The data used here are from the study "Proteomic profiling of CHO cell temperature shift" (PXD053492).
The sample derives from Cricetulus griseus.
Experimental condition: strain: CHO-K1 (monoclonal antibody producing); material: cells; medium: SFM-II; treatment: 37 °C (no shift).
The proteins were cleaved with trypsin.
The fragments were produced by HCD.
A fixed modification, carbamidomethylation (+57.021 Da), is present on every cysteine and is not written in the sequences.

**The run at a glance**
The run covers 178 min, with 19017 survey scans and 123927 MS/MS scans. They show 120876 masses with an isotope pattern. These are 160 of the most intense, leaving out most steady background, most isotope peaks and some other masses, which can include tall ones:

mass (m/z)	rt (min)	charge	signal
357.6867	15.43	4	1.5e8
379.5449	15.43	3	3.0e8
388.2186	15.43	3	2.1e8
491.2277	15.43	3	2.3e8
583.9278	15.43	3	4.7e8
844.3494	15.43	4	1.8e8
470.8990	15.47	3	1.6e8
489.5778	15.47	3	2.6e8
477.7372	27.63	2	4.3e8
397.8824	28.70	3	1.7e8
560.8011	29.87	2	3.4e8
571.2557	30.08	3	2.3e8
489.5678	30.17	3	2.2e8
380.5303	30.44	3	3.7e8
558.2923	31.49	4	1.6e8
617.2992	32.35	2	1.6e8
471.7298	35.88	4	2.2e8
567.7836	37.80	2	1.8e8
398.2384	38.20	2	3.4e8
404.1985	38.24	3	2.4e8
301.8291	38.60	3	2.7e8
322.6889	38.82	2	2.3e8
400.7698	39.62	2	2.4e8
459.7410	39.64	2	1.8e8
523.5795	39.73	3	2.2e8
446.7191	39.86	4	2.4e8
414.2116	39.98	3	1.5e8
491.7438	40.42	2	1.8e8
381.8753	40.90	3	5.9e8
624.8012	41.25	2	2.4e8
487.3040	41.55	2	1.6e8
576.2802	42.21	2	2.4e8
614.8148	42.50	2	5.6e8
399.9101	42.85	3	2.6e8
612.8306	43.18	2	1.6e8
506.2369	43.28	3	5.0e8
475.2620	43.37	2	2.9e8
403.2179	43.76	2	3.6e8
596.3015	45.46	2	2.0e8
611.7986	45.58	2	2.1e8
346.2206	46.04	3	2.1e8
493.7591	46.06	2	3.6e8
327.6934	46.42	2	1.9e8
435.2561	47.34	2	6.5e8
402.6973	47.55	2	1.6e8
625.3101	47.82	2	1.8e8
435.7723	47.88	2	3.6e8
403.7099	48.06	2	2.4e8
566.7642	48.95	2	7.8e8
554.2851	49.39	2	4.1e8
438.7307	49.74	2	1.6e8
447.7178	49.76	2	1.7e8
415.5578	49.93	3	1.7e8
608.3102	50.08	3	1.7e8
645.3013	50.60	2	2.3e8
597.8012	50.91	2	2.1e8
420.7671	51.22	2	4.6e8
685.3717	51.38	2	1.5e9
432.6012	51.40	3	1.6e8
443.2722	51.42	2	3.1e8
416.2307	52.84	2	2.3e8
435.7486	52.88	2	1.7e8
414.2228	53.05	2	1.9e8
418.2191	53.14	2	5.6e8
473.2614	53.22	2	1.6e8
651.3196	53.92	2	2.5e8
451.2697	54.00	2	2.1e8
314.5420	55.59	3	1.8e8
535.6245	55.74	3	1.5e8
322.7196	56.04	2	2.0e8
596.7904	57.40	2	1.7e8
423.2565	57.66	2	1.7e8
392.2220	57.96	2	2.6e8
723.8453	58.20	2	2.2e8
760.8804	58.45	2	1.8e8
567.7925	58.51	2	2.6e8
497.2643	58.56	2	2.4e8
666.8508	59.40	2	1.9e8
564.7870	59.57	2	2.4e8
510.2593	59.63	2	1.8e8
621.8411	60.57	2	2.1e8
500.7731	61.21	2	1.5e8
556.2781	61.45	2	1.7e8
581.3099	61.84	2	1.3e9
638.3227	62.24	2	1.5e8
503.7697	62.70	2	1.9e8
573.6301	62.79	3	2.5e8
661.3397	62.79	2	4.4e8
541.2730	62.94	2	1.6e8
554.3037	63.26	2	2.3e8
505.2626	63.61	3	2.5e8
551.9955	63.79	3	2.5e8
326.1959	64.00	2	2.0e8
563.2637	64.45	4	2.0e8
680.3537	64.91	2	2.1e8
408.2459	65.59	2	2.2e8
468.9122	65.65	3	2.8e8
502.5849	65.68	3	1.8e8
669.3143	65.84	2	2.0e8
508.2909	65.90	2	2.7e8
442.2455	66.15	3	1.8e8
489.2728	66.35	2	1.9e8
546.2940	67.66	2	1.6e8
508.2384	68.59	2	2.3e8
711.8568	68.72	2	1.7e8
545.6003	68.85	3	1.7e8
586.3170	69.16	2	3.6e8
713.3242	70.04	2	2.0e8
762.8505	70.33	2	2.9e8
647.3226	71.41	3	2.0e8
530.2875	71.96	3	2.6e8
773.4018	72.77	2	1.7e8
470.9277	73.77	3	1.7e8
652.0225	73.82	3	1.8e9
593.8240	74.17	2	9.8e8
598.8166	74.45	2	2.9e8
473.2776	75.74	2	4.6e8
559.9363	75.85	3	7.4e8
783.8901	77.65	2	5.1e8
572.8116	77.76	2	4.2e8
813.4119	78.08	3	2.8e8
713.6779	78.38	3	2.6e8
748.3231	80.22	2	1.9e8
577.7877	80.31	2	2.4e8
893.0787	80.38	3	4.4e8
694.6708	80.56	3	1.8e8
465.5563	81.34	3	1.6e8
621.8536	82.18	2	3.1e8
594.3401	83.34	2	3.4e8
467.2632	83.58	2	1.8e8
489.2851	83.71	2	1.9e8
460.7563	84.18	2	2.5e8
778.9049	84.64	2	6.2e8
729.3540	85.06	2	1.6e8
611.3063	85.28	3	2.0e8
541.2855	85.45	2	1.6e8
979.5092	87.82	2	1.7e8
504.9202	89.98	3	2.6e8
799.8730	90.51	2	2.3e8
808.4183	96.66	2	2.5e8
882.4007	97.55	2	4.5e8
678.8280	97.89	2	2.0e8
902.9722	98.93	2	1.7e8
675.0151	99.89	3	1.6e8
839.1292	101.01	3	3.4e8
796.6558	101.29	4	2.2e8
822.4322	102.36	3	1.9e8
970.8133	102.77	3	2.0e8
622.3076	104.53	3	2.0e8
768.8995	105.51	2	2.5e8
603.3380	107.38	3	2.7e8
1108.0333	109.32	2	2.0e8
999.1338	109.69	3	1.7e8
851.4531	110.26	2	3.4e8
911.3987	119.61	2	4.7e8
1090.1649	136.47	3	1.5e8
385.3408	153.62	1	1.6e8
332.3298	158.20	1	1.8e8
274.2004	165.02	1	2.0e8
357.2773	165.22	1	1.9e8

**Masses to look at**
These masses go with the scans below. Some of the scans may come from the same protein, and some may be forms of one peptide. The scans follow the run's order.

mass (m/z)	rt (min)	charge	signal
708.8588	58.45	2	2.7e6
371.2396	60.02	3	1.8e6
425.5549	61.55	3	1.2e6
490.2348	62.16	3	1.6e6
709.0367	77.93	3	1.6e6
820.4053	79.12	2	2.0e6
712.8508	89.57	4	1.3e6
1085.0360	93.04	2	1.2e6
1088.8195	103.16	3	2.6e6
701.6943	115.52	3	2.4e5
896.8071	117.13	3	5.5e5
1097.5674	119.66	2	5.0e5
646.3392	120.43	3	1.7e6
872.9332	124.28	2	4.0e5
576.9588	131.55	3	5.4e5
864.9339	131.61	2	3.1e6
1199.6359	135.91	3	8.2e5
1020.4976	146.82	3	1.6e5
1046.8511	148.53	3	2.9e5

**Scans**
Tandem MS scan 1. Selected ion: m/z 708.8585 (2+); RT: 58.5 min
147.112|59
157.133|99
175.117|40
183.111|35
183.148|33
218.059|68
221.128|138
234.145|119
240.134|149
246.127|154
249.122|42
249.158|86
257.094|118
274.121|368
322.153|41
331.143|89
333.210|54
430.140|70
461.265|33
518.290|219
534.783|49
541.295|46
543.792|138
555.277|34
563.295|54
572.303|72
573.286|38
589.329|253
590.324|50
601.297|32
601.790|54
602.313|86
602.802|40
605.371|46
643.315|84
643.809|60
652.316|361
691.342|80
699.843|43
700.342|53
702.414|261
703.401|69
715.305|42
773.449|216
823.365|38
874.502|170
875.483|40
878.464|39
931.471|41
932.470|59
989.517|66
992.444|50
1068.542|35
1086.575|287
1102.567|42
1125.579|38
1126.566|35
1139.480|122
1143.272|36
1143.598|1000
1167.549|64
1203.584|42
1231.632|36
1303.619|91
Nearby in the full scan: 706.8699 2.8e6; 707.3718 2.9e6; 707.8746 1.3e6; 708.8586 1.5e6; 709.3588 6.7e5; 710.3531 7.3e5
ID: ICGPDTALAGQVSK - 99%
From: Thrombomodulin (Thbd, A0A8C2LUW1)
Ion assignments:
147.112,y(1)
218.059,CG internal
234.145,y(2)
246.127,a(2)
274.121,b(2)
331.143,b(3)
333.210,y(3)
430.140,CGPD internal
461.265,y(4)
518.290,y(5)
534.783,y(11)-H2O++
543.792,y(11)++
563.295,y(12)-H2O++
572.303,y(12)++
589.329,y(6)
643.315,y(13)-H2O++
643.809,y(13)-NH3++
652.316,y(13)++
700.342,parent-NH3++
702.414,y(7)
715.305,b(7)
773.449,y(8)
874.502,y(9)
989.517,y(10)
1086.575,y(11)
1125.579,y(12)-H2O
1126.566,y(12)-NH3
1143.598,y(12)
1303.619,y(13)

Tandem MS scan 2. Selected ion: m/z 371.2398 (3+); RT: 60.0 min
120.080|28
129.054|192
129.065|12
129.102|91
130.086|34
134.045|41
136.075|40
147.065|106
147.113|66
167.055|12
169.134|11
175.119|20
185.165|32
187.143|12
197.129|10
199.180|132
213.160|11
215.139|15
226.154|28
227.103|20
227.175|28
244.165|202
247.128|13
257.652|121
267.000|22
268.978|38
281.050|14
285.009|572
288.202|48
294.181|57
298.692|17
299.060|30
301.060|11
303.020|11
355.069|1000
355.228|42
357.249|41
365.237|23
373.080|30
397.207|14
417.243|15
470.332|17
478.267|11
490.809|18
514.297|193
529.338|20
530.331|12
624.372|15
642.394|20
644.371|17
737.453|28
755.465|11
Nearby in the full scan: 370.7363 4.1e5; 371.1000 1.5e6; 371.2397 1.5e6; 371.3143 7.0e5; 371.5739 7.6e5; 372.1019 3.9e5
ID: IKELGTLIPK - 90%
From: Transcription factor E3 isoform X1 (Tfe3, A0A9J7JT36)
Ion assignments:
129.102,y(1)-H2O
130.086,y(1)-NH3
147.113,y(1)
226.154,y(2)-H2O
244.165,y(2)
357.249,y(3)
365.237,parent-H2O+++
470.332,y(4)
490.809,y(9)-H2O++
624.372,b(6)-H2O
737.453,b(7)-H2O
755.465,b(7)

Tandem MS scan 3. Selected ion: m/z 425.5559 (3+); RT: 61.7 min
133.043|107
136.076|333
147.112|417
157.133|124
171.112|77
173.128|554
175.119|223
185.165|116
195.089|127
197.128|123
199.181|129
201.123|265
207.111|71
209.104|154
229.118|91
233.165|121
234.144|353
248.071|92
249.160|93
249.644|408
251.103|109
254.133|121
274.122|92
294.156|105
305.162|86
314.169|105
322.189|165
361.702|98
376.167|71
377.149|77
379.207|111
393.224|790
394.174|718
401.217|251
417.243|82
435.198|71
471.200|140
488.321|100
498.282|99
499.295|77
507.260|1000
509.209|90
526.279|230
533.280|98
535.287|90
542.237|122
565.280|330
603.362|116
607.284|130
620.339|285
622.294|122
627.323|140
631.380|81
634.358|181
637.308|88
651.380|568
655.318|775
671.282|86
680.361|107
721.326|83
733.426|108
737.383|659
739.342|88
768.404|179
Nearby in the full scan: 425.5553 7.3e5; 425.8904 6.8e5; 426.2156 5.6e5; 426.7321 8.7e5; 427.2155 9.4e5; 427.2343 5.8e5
ID: LAHGFEILCSK - 99%
From: Ecdysoneless cell cycle regulator (Ecd, G3I2P4)
Ion assignments:
133.043,immonium C(cam)
147.112,y(1)
157.133,a(2)
234.144,y(2)
254.133,y(4)++
322.189,b(3)
376.167,y(3)-H2O
377.149,y(3)-NH3
379.207,b(4)
394.174,y(3)
471.200,HGFE internal
498.282,a(5)
507.260,y(4)
526.279,b(5)
620.339,y(5)
627.323,a(6)
637.308,b(6)-H2O
655.318,b(6)
768.404,b(7)

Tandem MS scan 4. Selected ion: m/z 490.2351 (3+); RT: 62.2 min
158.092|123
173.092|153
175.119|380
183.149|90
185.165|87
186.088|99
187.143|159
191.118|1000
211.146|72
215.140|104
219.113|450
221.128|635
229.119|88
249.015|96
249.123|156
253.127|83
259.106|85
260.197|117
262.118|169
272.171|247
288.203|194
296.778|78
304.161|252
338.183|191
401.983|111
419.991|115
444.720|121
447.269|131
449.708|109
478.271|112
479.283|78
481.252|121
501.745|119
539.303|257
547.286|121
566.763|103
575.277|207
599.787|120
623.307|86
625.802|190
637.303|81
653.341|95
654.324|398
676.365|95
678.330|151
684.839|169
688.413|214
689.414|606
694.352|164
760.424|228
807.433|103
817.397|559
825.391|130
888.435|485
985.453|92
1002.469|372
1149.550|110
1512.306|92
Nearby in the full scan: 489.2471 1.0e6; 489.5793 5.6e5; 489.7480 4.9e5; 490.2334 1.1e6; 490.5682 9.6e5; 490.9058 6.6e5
ID: FATFNAYDNHLR - 99%
From: Cytoplasmic 60S subunit biogenesis factor ZNF622 (H671_2g5611, A0A061IK39)
Ion assignments:
158.092,y(1)-NH3
173.092,AT internal
175.119,y(1)
186.088,NA internal
191.118,a(2)
219.113,b(2)
221.128,TF-CO internal
249.123,TF internal
262.118,FN internal
288.203,y(2)
444.720,y(7)++
501.745,y(8)++
539.303,y(4)
566.763,y(9)-NH3++
575.277,y(9)++
625.802,y(10)++
637.303,y(5)-NH3
654.324,y(5)
817.397,y(6)
888.435,y(7)
985.453,y(8)-NH3
1002.469,y(8)
1149.550,y(9)

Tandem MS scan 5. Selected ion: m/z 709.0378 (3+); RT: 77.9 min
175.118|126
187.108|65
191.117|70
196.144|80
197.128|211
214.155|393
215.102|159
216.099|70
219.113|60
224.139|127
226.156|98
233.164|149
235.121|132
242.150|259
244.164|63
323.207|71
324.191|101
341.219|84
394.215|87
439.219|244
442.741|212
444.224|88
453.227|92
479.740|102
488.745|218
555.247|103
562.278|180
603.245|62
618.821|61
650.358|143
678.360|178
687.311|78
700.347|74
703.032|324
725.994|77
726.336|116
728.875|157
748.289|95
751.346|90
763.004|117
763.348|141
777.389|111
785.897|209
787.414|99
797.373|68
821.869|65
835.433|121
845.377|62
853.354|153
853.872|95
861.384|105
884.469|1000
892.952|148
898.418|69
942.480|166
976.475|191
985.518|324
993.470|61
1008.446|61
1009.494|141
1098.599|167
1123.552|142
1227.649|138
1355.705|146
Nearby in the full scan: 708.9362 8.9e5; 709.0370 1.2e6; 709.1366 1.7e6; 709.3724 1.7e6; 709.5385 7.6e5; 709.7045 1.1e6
ID: QLVDVNTGAELTPHQTFVR - 99%
From: Dolichyl-diphosphooligosaccharide--protein glycosyltransferase subunit 2 (Rpn2, A0A9J7G620)
Ion assignments:
175.118,y(1)
187.108,VD-CO internal
214.155,a(2)
215.102,VD internal
216.099,NT internal
224.139,b(2)-H2O
242.150,b(2)
323.207,b(3)-H2O
324.191,b(3)-NH3
341.219,b(3)
394.215,y(6)++
439.219,b(4)-NH3
442.741,y(7)++
650.358,y(5)
678.360,y(12)++
703.032,parent-H2O+++
728.875,y(13)++
777.389,y(14)-NH3++
785.897,y(14)++
787.414,y(6)
835.433,y(15)++
884.469,y(7)
892.952,y(16)++
942.480,y(17)++
985.518,y(8)
1009.494,b(10)-H2O
1098.599,y(9)
1123.552,b(11)-NH3
1227.649,y(10)
1355.705,y(12)

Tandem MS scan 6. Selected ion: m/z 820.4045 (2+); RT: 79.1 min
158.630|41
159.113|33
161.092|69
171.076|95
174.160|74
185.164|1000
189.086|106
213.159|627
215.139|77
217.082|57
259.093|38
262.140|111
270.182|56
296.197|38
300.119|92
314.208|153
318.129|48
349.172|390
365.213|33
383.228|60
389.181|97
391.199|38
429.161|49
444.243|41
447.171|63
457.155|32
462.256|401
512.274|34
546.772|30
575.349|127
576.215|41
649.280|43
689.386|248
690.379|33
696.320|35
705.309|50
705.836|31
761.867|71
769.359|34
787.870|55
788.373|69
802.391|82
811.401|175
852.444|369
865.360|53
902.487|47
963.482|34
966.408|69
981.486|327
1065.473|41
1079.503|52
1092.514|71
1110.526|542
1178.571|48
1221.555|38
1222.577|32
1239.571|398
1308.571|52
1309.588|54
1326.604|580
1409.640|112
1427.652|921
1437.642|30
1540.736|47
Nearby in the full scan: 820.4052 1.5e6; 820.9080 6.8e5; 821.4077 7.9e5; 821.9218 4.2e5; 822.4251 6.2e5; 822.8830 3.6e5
ID: VLTSEEEYNILSDK - 99%
From: Niban apoptosis regulator 1 (Niban1, G3H9S0)
Ion assignments:
161.092,TS-CO internal
171.076,TS-H2O internal
185.164,a(2)
189.086,TS internal
213.159,b(2)
215.139,LT internal
217.082,SE internal
259.093,EE internal
262.140,y(2)
296.197,b(3)-H2O
300.119,TSE-H2O internal
314.208,b(3)
318.129,TSE internal
349.172,y(3)
383.228,b(4)-H2O
391.199,YNI internal
444.243,y(4)-H2O
447.171,TSEE internal
462.256,y(4)
512.274,b(5)-H2O
689.386,y(6)
761.867,y(13)-H2O++
788.373,b(7)
811.401,parent-H2O++
852.444,y(7)
963.482,y(8)-H2O
981.486,y(8)
1065.473,b(9)
1092.514,y(9)-H2O
1110.526,y(9)
1178.571,b(10)
1221.555,y(10)-H2O
1239.571,y(10)
1309.588,y(11)-NH3
1326.604,y(11)
1409.640,y(12)-H2O
1427.652,y(12)
1540.736,y(13)

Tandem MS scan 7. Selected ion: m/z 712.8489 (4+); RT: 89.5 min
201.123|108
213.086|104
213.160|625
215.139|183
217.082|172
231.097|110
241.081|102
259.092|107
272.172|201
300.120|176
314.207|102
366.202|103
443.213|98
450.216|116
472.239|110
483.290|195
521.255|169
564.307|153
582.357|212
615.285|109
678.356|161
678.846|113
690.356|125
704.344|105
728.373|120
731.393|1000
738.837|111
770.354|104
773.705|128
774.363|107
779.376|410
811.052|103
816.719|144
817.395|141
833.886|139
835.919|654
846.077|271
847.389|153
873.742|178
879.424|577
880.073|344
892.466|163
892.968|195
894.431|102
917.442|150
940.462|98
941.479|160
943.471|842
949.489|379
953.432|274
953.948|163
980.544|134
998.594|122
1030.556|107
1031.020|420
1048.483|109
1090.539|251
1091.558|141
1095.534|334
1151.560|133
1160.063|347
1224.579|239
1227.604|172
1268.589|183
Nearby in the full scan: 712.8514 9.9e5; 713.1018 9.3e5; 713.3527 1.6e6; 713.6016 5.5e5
ID: VLTSEEEYNILSDKHFPDPIASSEK - 99%
From: Niban apoptosis regulator 1 (Niban1, G3H9S0)
Ion assignments:
201.123,LS internal
213.086,PD internal
213.160,b(2)
215.139,LT internal
217.082,SE internal
231.097,EE-CO internal
241.081,EE-H2O internal
259.092,EE internal
314.207,b(3)
366.202,y(7)++
450.216,y(4)
472.239,y(9)++
521.255,y(5)
678.356,y(12)++
731.393,y(7)
770.354,b(7)-H2O
773.705,y(20)+++
779.376,y(14)++
816.719,y(21)+++
835.919,y(15)++
879.424,y(23)+++
892.466,y(16)++
892.968,y(16)++ 13C
943.471,y(9)
949.489,y(17)++
1031.020,y(18)++
1090.539,y(10)
1095.534,y(19)++
1151.560,y(20)-NH3++
1160.063,y(20)++
1224.579,y(21)++
1227.604,y(11)

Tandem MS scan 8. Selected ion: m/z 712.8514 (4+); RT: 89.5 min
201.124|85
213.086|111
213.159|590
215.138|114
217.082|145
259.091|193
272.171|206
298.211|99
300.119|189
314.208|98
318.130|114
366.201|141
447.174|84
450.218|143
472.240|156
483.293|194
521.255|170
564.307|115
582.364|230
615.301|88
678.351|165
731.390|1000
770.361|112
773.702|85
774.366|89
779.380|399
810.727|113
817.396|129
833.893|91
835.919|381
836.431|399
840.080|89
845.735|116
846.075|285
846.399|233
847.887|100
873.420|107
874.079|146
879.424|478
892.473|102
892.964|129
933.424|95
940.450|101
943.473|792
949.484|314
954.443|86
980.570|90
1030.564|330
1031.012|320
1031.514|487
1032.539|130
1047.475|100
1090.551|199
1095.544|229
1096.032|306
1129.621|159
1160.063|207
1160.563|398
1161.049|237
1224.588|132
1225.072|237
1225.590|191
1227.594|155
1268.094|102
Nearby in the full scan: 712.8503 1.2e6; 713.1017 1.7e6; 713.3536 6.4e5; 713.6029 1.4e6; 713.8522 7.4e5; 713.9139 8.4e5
Same precursor as scan 7 and at about the same time. The peaks in common include that scan's y(16)++, y(17)++, y(18)++, y(19)++, y(20)++, y(20)+++, y(21)++ and y(23)+++.
ID: VLTSEEEYNILSDKHFPDPIASSEK - 99%
From: Niban apoptosis regulator 1 (Niban1, G3H9S0)
Ion assignments:
201.124,LS internal
213.086,PD internal
213.159,b(2)
215.138,LT internal
217.082,SE internal
259.091,EE internal
300.119,TSE-H2O internal
314.208,b(3)
318.130,TSE internal
366.201,y(7)++
447.174,TSEE internal
450.218,y(4)
472.240,y(9)++
521.255,y(5)
678.351,y(12)++
731.390,y(7)
770.361,b(7)-H2O
773.702,y(20)+++
779.380,y(14)++
835.919,y(15)++
845.735,y(22)+++
846.075,y(22)+++ 13C
879.424,y(23)+++
892.473,y(16)++
933.424,b(8)-H2O
943.473,y(9)
949.484,y(17)++
1031.012,y(18)++
1031.514,y(18)++ 13C
1047.475,b(9)-H2O
1090.551,y(10)
1095.544,y(19)++
1160.063,y(20)++
1160.563,b(10)-H2O
1224.588,y(21)++
1227.594,y(11)
1268.094,y(22)++

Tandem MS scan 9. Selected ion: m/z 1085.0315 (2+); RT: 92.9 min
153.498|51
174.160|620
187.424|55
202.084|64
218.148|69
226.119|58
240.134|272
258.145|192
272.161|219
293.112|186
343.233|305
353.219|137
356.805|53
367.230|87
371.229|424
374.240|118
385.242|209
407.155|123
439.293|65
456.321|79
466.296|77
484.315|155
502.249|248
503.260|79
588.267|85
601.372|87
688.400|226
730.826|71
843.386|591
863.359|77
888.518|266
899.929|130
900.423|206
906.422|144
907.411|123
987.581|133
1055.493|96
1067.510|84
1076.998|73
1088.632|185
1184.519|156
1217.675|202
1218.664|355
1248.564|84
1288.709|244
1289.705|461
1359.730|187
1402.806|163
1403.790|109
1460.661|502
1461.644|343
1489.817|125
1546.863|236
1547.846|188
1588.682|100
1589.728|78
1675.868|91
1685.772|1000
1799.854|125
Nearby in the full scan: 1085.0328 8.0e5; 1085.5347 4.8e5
ID: VSAILPGAPDNEVFQEPEEK - 90%
From: Niban apoptosis regulator 1 (Niban1, G3H9S0)
Ion assignments:
226.119,PGA internal
240.134,b(3)-H2O
258.145,b(3)
272.161,SAI internal
343.233,a(4)
353.219,b(4)-H2O
371.229,b(4)
385.242,SAIL internal
456.321,a(5)
466.296,b(5)-H2O
484.315,b(5)
502.249,y(4)
730.826,y(12)++
843.386,y(15)++
899.929,y(16)++
900.423,y(16)++ 13C
906.422,y(7)
1248.564,y(10)
1460.661,y(12)
1588.682,y(14)
1685.772,y(15)
Likely co-fragmented peptide: YENSEGSLAETVSISNLGVAK, 2+, precursor 1084.54. Ions: y(2) 218.148, b(2) 293.112, y(4) 374.240, b(3) 407.155, y(7) 688.400, y(9) 888.518, y(10) 987.581, y(11) 1088.632, y(12) 1217.675, y(13) 1288.709

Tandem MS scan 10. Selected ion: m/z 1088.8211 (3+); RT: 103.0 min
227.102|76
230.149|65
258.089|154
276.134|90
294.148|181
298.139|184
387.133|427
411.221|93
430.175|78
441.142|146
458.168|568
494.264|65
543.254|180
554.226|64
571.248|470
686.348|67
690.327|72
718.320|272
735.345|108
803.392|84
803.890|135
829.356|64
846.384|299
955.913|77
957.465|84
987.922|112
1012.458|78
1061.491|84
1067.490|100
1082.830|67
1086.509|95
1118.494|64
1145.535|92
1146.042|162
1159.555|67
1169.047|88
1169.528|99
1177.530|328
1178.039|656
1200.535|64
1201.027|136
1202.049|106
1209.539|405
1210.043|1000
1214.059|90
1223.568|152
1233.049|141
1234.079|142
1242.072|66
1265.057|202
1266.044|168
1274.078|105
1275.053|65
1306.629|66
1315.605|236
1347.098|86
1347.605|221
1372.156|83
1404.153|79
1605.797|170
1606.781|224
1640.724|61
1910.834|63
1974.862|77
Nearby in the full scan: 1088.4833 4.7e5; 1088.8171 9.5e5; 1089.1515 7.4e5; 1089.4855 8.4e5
ID: unassigned

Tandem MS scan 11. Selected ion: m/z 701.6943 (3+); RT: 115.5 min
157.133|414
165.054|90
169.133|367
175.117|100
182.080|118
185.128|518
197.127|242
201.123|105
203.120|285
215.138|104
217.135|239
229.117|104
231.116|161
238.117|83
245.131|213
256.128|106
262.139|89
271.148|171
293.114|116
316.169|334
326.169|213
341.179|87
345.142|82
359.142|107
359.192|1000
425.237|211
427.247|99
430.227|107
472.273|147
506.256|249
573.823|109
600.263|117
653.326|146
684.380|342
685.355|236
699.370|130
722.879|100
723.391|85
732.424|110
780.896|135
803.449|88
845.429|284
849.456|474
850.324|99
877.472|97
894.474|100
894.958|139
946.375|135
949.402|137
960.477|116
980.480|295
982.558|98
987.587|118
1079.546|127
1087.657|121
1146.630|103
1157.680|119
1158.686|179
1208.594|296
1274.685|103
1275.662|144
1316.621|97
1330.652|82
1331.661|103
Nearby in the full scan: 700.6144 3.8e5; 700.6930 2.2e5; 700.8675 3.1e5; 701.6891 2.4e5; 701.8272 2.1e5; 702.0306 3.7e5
ID: LAMVEDAVEYHLFLIPDK - 90%
From: Ecdysoneless cell cycle regulator (Ecd, G3I2P4)
Ion assignments:
157.133,a(2)
185.128,b(2)
262.139,y(2)
316.169,b(3)
326.169,IPD internal
341.179,y(3)-H2O
359.192,y(3)
472.273,y(4)
732.424,y(6)
894.474,y(15)++
982.558,y(8)
1274.685,y(10)

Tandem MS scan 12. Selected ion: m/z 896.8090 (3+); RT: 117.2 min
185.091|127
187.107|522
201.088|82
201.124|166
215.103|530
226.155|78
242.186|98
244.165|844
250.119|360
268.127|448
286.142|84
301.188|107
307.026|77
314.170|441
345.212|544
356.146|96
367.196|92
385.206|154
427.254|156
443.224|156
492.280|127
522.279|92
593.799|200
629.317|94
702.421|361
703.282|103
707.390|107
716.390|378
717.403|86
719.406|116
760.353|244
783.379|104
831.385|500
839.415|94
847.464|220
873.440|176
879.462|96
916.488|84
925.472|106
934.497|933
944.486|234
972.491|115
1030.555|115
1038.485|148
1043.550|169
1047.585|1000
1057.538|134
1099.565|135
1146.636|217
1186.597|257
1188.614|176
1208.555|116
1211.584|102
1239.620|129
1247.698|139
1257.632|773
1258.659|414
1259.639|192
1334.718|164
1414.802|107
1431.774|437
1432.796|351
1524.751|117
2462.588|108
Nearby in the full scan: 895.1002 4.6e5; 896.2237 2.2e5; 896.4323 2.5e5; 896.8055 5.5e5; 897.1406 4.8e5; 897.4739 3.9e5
ID: DVVIKFPEEEAPSTVLSQNLFTPK - 99%
From: Dolichyl-diphosphooligosaccharide--protein glycosyltransferase subunit 2 (Rpn2, A0A9J7G620)
Ion assignments:
185.091,PS internal
187.107,a(2)
201.088,EA internal
201.124,TV internal
215.103,b(2)
226.155,y(2)-H2O
242.186,IK internal
244.165,y(2)
314.170,b(3)
345.212,y(3)
356.146,PEE internal
385.206,PSTV internal
427.254,b(4)
443.224,LSQN internal
492.280,y(4)
593.799,b(10)++
629.317,b(11)++
702.421,b(6)
707.390,y(13)-H2O++
716.390,y(13)++
719.406,y(6)
847.464,y(7)
916.488,y(8)-H2O
934.497,y(8)
1030.555,y(9)-NH3
1047.585,y(9)
1146.636,y(10)
1186.597,b(10)
1239.620,b(11)-H2O
1247.698,y(11)
1257.632,b(11)
1334.718,y(12)
1431.774,y(13)
1524.751,b(14)-H2O

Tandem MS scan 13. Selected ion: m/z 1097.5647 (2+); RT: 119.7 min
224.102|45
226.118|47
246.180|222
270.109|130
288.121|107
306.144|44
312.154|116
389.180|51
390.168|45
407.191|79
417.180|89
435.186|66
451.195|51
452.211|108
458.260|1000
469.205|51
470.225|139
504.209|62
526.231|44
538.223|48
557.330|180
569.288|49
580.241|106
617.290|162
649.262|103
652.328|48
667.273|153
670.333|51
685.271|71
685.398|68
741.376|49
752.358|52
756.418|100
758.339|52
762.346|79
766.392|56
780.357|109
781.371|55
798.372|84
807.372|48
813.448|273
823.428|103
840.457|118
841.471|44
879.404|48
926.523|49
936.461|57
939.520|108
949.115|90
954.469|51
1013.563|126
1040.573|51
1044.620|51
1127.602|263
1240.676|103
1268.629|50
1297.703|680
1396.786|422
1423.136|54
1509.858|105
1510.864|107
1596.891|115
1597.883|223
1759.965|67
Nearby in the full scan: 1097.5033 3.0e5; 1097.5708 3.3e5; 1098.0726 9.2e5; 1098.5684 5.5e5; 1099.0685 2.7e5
ID: ESAFYSIVGLNSLGAQVPDVK - 99%
From: Dolichyl-diphosphooligosaccharide--protein glycosyltransferase subunit 2 (Rpn2, A0A9J7G620)
Ion assignments:
246.180,y(2)
270.109,b(3)-H2O
288.121,b(3)
306.144,SAF internal
312.154,VPD internal
407.191,a(4)
417.180,b(4)-H2O
435.186,b(4)
458.260,y(4)
469.205,SAFY internal
557.330,y(5)
580.241,b(5)-H2O
667.273,b(6)-H2O
685.271,b(6)
685.398,y(6)
756.418,y(7)
780.357,b(7)-H2O
798.372,b(7)
813.448,y(8)
926.523,y(9)
936.461,b(9)-H2O
954.469,b(9)
1013.563,y(10)
1127.602,y(11)
1240.676,y(12)
1268.629,b(12)
1297.703,y(13)
1396.786,y(14)
1509.858,y(15)
1510.864,y(15) 13C
1596.891,y(16)
1759.965,y(17)

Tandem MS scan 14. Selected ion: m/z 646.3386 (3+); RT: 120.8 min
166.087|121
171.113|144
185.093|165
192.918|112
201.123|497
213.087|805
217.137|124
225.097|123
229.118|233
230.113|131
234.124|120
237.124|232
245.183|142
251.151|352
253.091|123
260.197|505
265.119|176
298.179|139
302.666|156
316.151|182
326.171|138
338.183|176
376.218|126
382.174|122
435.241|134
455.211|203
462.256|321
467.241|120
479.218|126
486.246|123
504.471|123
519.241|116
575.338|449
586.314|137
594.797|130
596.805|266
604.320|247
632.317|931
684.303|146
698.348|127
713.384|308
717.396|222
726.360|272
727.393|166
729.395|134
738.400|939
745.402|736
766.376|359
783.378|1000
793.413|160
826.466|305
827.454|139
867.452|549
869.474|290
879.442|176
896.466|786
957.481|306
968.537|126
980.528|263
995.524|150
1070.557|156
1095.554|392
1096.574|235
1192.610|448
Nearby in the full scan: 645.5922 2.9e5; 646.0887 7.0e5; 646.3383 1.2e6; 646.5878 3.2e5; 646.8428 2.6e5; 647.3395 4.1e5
ID: IHSFFIPDIEYLSDLK - 99%
From: Cytoplasmic 60S subunit biogenesis factor ZNF622 (H671_2g5611, A0A061IK39)
Ion assignments:
185.093,PD-CO internal
201.123,LS internal
213.087,PD internal
225.097,HS internal
229.118,DI internal
234.124,b(4)-H2O++
251.151,b(2)
260.197,y(2)
316.151,LSD internal
326.171,IPD internal
338.183,b(3)
382.174,SFF internal
455.211,PDIE internal
462.256,y(4)
467.241,b(4)-H2O
575.338,y(5)
596.805,y(10)++
604.320,a(5)
632.317,b(5)
727.393,b(6)-H2O
738.400,y(6)
745.402,b(6)
867.452,y(7)
957.481,b(8)
980.528,y(8)
1070.557,b(9)
1095.554,y(9)
1192.610,y(10)

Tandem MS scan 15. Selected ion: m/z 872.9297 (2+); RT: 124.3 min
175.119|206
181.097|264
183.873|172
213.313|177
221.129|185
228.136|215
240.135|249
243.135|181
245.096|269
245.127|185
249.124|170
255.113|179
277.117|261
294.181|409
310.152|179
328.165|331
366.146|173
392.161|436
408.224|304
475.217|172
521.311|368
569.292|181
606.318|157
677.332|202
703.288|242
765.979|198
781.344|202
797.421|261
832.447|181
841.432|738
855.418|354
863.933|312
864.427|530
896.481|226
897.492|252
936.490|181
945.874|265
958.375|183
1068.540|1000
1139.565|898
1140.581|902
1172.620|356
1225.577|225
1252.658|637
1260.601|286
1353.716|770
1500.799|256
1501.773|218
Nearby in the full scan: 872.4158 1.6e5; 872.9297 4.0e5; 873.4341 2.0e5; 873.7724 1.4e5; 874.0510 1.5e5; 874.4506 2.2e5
ID: M(+15.99)PFTLAGDVFELNFK - 99%
From: Dolichyl-diphosphooligosaccharide--protein glycosyltransferase subunit 2 (Rpn2, A0A9J7G620)
Ion assignments:
181.097,b(2)-CH4SO
221.129,FT-CO internal
228.136,LN internal
243.135,EL internal
245.096,b(2)
245.127,PF internal
249.124,FT internal
277.117,FE internal
294.181,y(2)
328.165,b(3)-CH4SO
392.161,b(3)
408.224,y(3)
521.311,y(4)
677.332,b(6)
797.421,y(6)
863.933,parent-H2O++
864.427,parent-NH3++
896.481,y(7)
897.492,y(7) 13C
1068.540,y(9)
1139.565,y(10)
1252.658,y(11)
1353.716,y(12)
1500.799,y(13)

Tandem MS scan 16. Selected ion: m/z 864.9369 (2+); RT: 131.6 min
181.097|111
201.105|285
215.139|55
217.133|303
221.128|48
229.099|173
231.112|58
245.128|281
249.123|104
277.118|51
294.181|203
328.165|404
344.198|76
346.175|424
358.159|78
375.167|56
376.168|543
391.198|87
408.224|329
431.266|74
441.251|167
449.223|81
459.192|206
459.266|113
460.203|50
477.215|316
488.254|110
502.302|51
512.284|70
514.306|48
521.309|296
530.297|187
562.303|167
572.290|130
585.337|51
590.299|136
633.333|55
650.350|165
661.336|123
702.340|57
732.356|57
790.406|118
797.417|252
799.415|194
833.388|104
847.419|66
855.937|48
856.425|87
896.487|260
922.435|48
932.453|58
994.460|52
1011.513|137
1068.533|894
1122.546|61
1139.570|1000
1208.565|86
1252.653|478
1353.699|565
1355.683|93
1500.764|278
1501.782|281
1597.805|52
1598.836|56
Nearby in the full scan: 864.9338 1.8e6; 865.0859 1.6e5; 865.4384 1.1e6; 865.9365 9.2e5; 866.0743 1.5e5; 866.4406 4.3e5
Relative to scan 15, the neutral mass is about 15.99 Da lighter. Recurring here: scan 15's y(3), y(4), y(6), y(7), y(9), y(10), y(11) and y(12). Moved by the same mass: that scan's b(3) to 376.168, b(6) to 661.336.
ID: MPFTLAGDVFELNFK - 99%
From: Dolichyl-diphosphooligosaccharide--protein glycosyltransferase subunit 2 (Rpn2, A0A9J7G620)
Ion assignments:
201.105,a(2)
215.139,TL internal
217.133,PF-CO internal
221.128,FT-CO internal
229.099,b(2)
231.112,FT-H2O internal
245.128,PF internal
249.123,FT internal
277.118,FE internal
294.181,y(2)
328.165,PFT-H2O internal
346.175,PFT internal
358.159,b(3)-H2O
376.168,b(3)
391.198,y(3)-NH3
408.224,y(3)
449.223,a(4)
477.215,b(4)
521.309,y(4)
530.297,PFTLA internal
562.303,a(5)
572.290,b(5)-H2O
590.299,b(5)
650.350,y(5)
661.336,b(6)
790.406,y(14)-H2O++
797.417,y(6)
799.415,y(14)++
833.388,b(8)
855.937,parent-H2O++
856.425,parent-NH3++
896.487,y(7)
932.453,b(9)
1011.513,y(8)
1068.533,y(9)
1122.546,y(10)-NH3
1139.570,y(10)
1208.565,b(11)
1252.653,y(11)
1353.699,y(12)
1500.764,y(13)

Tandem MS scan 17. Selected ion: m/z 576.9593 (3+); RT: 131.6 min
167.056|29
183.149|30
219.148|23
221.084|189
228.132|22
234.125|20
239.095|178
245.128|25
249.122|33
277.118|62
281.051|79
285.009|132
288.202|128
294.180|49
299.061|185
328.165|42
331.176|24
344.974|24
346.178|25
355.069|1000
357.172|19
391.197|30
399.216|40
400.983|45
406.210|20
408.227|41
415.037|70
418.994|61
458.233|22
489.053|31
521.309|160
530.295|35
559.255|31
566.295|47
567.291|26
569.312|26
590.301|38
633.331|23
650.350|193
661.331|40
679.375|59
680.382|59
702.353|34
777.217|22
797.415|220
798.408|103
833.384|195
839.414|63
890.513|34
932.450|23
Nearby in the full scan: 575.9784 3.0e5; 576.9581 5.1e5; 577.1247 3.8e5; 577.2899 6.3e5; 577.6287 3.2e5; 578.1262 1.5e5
Same neutral mass as scan 16, in a different charge state and at about the same time. The peaks in common include that scan's b(6), b(8), b(9), y(2), y(3), y(4), y(5) and y(6).
ID: MPFTLAGDVFELNFK - 99%
From: Dolichyl-diphosphooligosaccharide--protein glycosyltransferase subunit 2 (Rpn2, A0A9J7G620)
Ion assignments:
294.180,y(2)
328.165,PFT-H2O internal
346.178,PFT internal
391.197,y(3)-NH3
399.216,y(6)++
408.227,y(3)
521.309,y(4)
530.295,PFTLA internal
590.301,b(5)
633.331,y(5)-NH3
650.350,y(5)
661.331,b(6)
797.415,y(6)
833.384,b(8)
932.450,b(9)

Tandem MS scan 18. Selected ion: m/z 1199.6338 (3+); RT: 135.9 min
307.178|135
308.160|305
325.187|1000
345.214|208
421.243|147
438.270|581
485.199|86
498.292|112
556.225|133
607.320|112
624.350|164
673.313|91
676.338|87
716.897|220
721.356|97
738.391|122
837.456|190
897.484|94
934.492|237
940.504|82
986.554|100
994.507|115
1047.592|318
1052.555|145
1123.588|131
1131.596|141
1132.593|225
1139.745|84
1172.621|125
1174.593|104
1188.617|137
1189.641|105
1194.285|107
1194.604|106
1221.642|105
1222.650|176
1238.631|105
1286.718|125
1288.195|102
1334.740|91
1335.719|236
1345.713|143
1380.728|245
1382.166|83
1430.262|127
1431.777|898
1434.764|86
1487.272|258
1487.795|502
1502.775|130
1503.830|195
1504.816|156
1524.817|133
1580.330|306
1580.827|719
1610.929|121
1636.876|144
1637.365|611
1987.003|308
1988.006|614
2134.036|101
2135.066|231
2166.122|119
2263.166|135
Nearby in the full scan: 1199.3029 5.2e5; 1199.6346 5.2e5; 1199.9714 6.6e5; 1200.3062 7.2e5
ID: unknown

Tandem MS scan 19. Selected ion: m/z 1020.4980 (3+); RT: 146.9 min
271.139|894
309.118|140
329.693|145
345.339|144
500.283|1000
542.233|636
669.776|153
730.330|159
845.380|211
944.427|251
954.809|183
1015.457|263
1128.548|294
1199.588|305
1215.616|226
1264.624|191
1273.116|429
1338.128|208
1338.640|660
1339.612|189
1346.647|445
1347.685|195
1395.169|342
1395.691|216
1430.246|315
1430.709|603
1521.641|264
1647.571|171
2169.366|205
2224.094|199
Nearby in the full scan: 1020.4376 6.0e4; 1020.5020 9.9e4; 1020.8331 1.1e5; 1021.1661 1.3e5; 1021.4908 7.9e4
ID: AQALMDN(+0.98)IDTFIEHLFALAVDDDPEVR - 60% / AQALMDNIDTFIEHLFALAVDDDPEVR as its M+1 isotope - 20%
The extra dalton could be deamidation or an isotope peak.
From: Transportin-2 isoform X7 (Tnpo2, A0A9J7FKS6), if the peptide is right
Ion assignments, taking the likeliest candidate:
271.139,b(3)
500.283,y(4)
730.330,y(6)
845.380,y(7)
944.427,y(8)
1015.457,y(9)
1128.548,y(10)
1199.588,y(11)
1215.616,y(21)++
1273.116,y(22)++
1338.640,y(23)++
1346.647,y(12)
1395.169,y(24)++
1430.709,y(25)++

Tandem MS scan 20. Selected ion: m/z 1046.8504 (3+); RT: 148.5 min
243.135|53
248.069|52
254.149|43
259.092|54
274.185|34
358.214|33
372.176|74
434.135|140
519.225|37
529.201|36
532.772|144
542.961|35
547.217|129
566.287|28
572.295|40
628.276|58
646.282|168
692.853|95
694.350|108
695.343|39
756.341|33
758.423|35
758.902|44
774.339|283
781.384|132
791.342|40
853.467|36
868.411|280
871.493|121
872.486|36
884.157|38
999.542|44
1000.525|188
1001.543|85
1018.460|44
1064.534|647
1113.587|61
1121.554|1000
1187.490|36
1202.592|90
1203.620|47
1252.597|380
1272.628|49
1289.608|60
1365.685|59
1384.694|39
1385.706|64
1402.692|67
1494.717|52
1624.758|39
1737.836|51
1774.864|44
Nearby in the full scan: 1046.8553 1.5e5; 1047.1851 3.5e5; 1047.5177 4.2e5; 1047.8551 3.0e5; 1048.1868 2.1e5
ID: SCGEIVQPFLASILEELMGPVSSGFSEVR - 99%
From: Niban apoptosis regulator 1 (Niban1, G3H9S0)
Ion assignments:
243.135,EI internal
248.069,b(2)
254.149,GPV internal
259.092,EE internal
274.185,y(2)
358.214,PFL internal
372.176,LEE internal
434.135,b(4)
519.225,a(5)
529.201,b(5)-H2O
532.772,y(10)++
547.217,b(5)
628.276,b(6)-H2O
646.282,b(6)
694.350,y(6)
756.341,b(7)-H2O
774.339,b(7)
781.384,y(7)
868.411,y(8)
1018.460,b(9)
1064.534,y(10)
1121.554,y(11)
1202.592,b(11)
1252.597,y(12)
1289.608,b(12)
1365.685,y(13)
1384.694,b(13)-H2O
1385.706,b(13)-H2O 13C
1402.692,b(13)
1494.717,y(14)

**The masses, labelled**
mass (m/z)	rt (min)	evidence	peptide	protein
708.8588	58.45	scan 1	ICGPDTALAGQVSK	Thbd
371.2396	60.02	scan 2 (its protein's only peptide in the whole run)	IKELGTLIPK	Tfe3 (rests on one peptide)
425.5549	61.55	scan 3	LAHGFEILCSK	Ecd
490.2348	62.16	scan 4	FATFNAYDNHLR	Cytoplasmic 60S subunit biogenesis factor ZNF622 (A0A061IK39)
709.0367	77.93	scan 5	QLVDVNTGAELTPHQTFVR	Rpn2
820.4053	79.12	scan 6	VLTSEEEYNILSDK	Niban1
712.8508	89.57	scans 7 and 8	VLTSEEEYNILSDKHFPDPIASSEK	Niban1
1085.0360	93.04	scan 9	VSAILPGAPDNEVFQEPEEK	Niban1
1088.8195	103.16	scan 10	unknown	-
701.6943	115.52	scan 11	LAMVEDAVEYHLFLIPDK	Ecd
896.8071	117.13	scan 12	DVVIKFPEEEAPSTVLSQNLFTPK	Rpn2
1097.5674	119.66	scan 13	ESAFYSIVGLNSLGAQVPDVK	Rpn2
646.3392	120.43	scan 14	IHSFFIPDIEYLSDLK	Cytoplasmic 60S subunit biogenesis factor ZNF622 (A0A061IK39)
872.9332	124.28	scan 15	M(+15.99)PFTLAGDVFELNFK	Rpn2
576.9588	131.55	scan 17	MPFTLAGDVFELNFK	Rpn2
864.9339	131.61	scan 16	MPFTLAGDVFELNFK	Rpn2
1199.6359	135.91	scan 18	unknown	-
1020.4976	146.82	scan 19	AQALMDN(+0.98)IDTFIEHLFALAVDDDPEVR (uncertain)	Tnpo2, if the peptide is right
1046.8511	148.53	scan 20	SCGEIVQPFLASILEELMGPVSSGFSEVR	Niban1

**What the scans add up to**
- Scans 3 and 11: 2 peptides of Ecdysoneless cell cycle regulator (Ecd, G3I2P4). These scans cover residues 7-24 and 304-314 of its 640 residues.
- Scans 4 and 14: 2 peptides of Cytoplasmic 60S subunit biogenesis factor ZNF622 (H671_2g5611, A0A061IK39). These scans cover residues 78-89 and 275-290 of its 519 residues.
- Scans 5, 12, 13, 15, 16 and 17: 4 peptides of Dolichyl-diphosphooligosaccharide--protein glycosyltransferase subunit 2 (Rpn2, A0A9J7G620). These scans cover residues 49-69, 324-338, 420-438 and 501-524 of its 660 residues.
- Scans 6, 7, 8, 9 and 20: 4 peptides of Niban apoptosis regulator 1 (Niban1, G3H9S0). These scans cover residues 125-149, 337-365 and 600-619 of its 930 residues.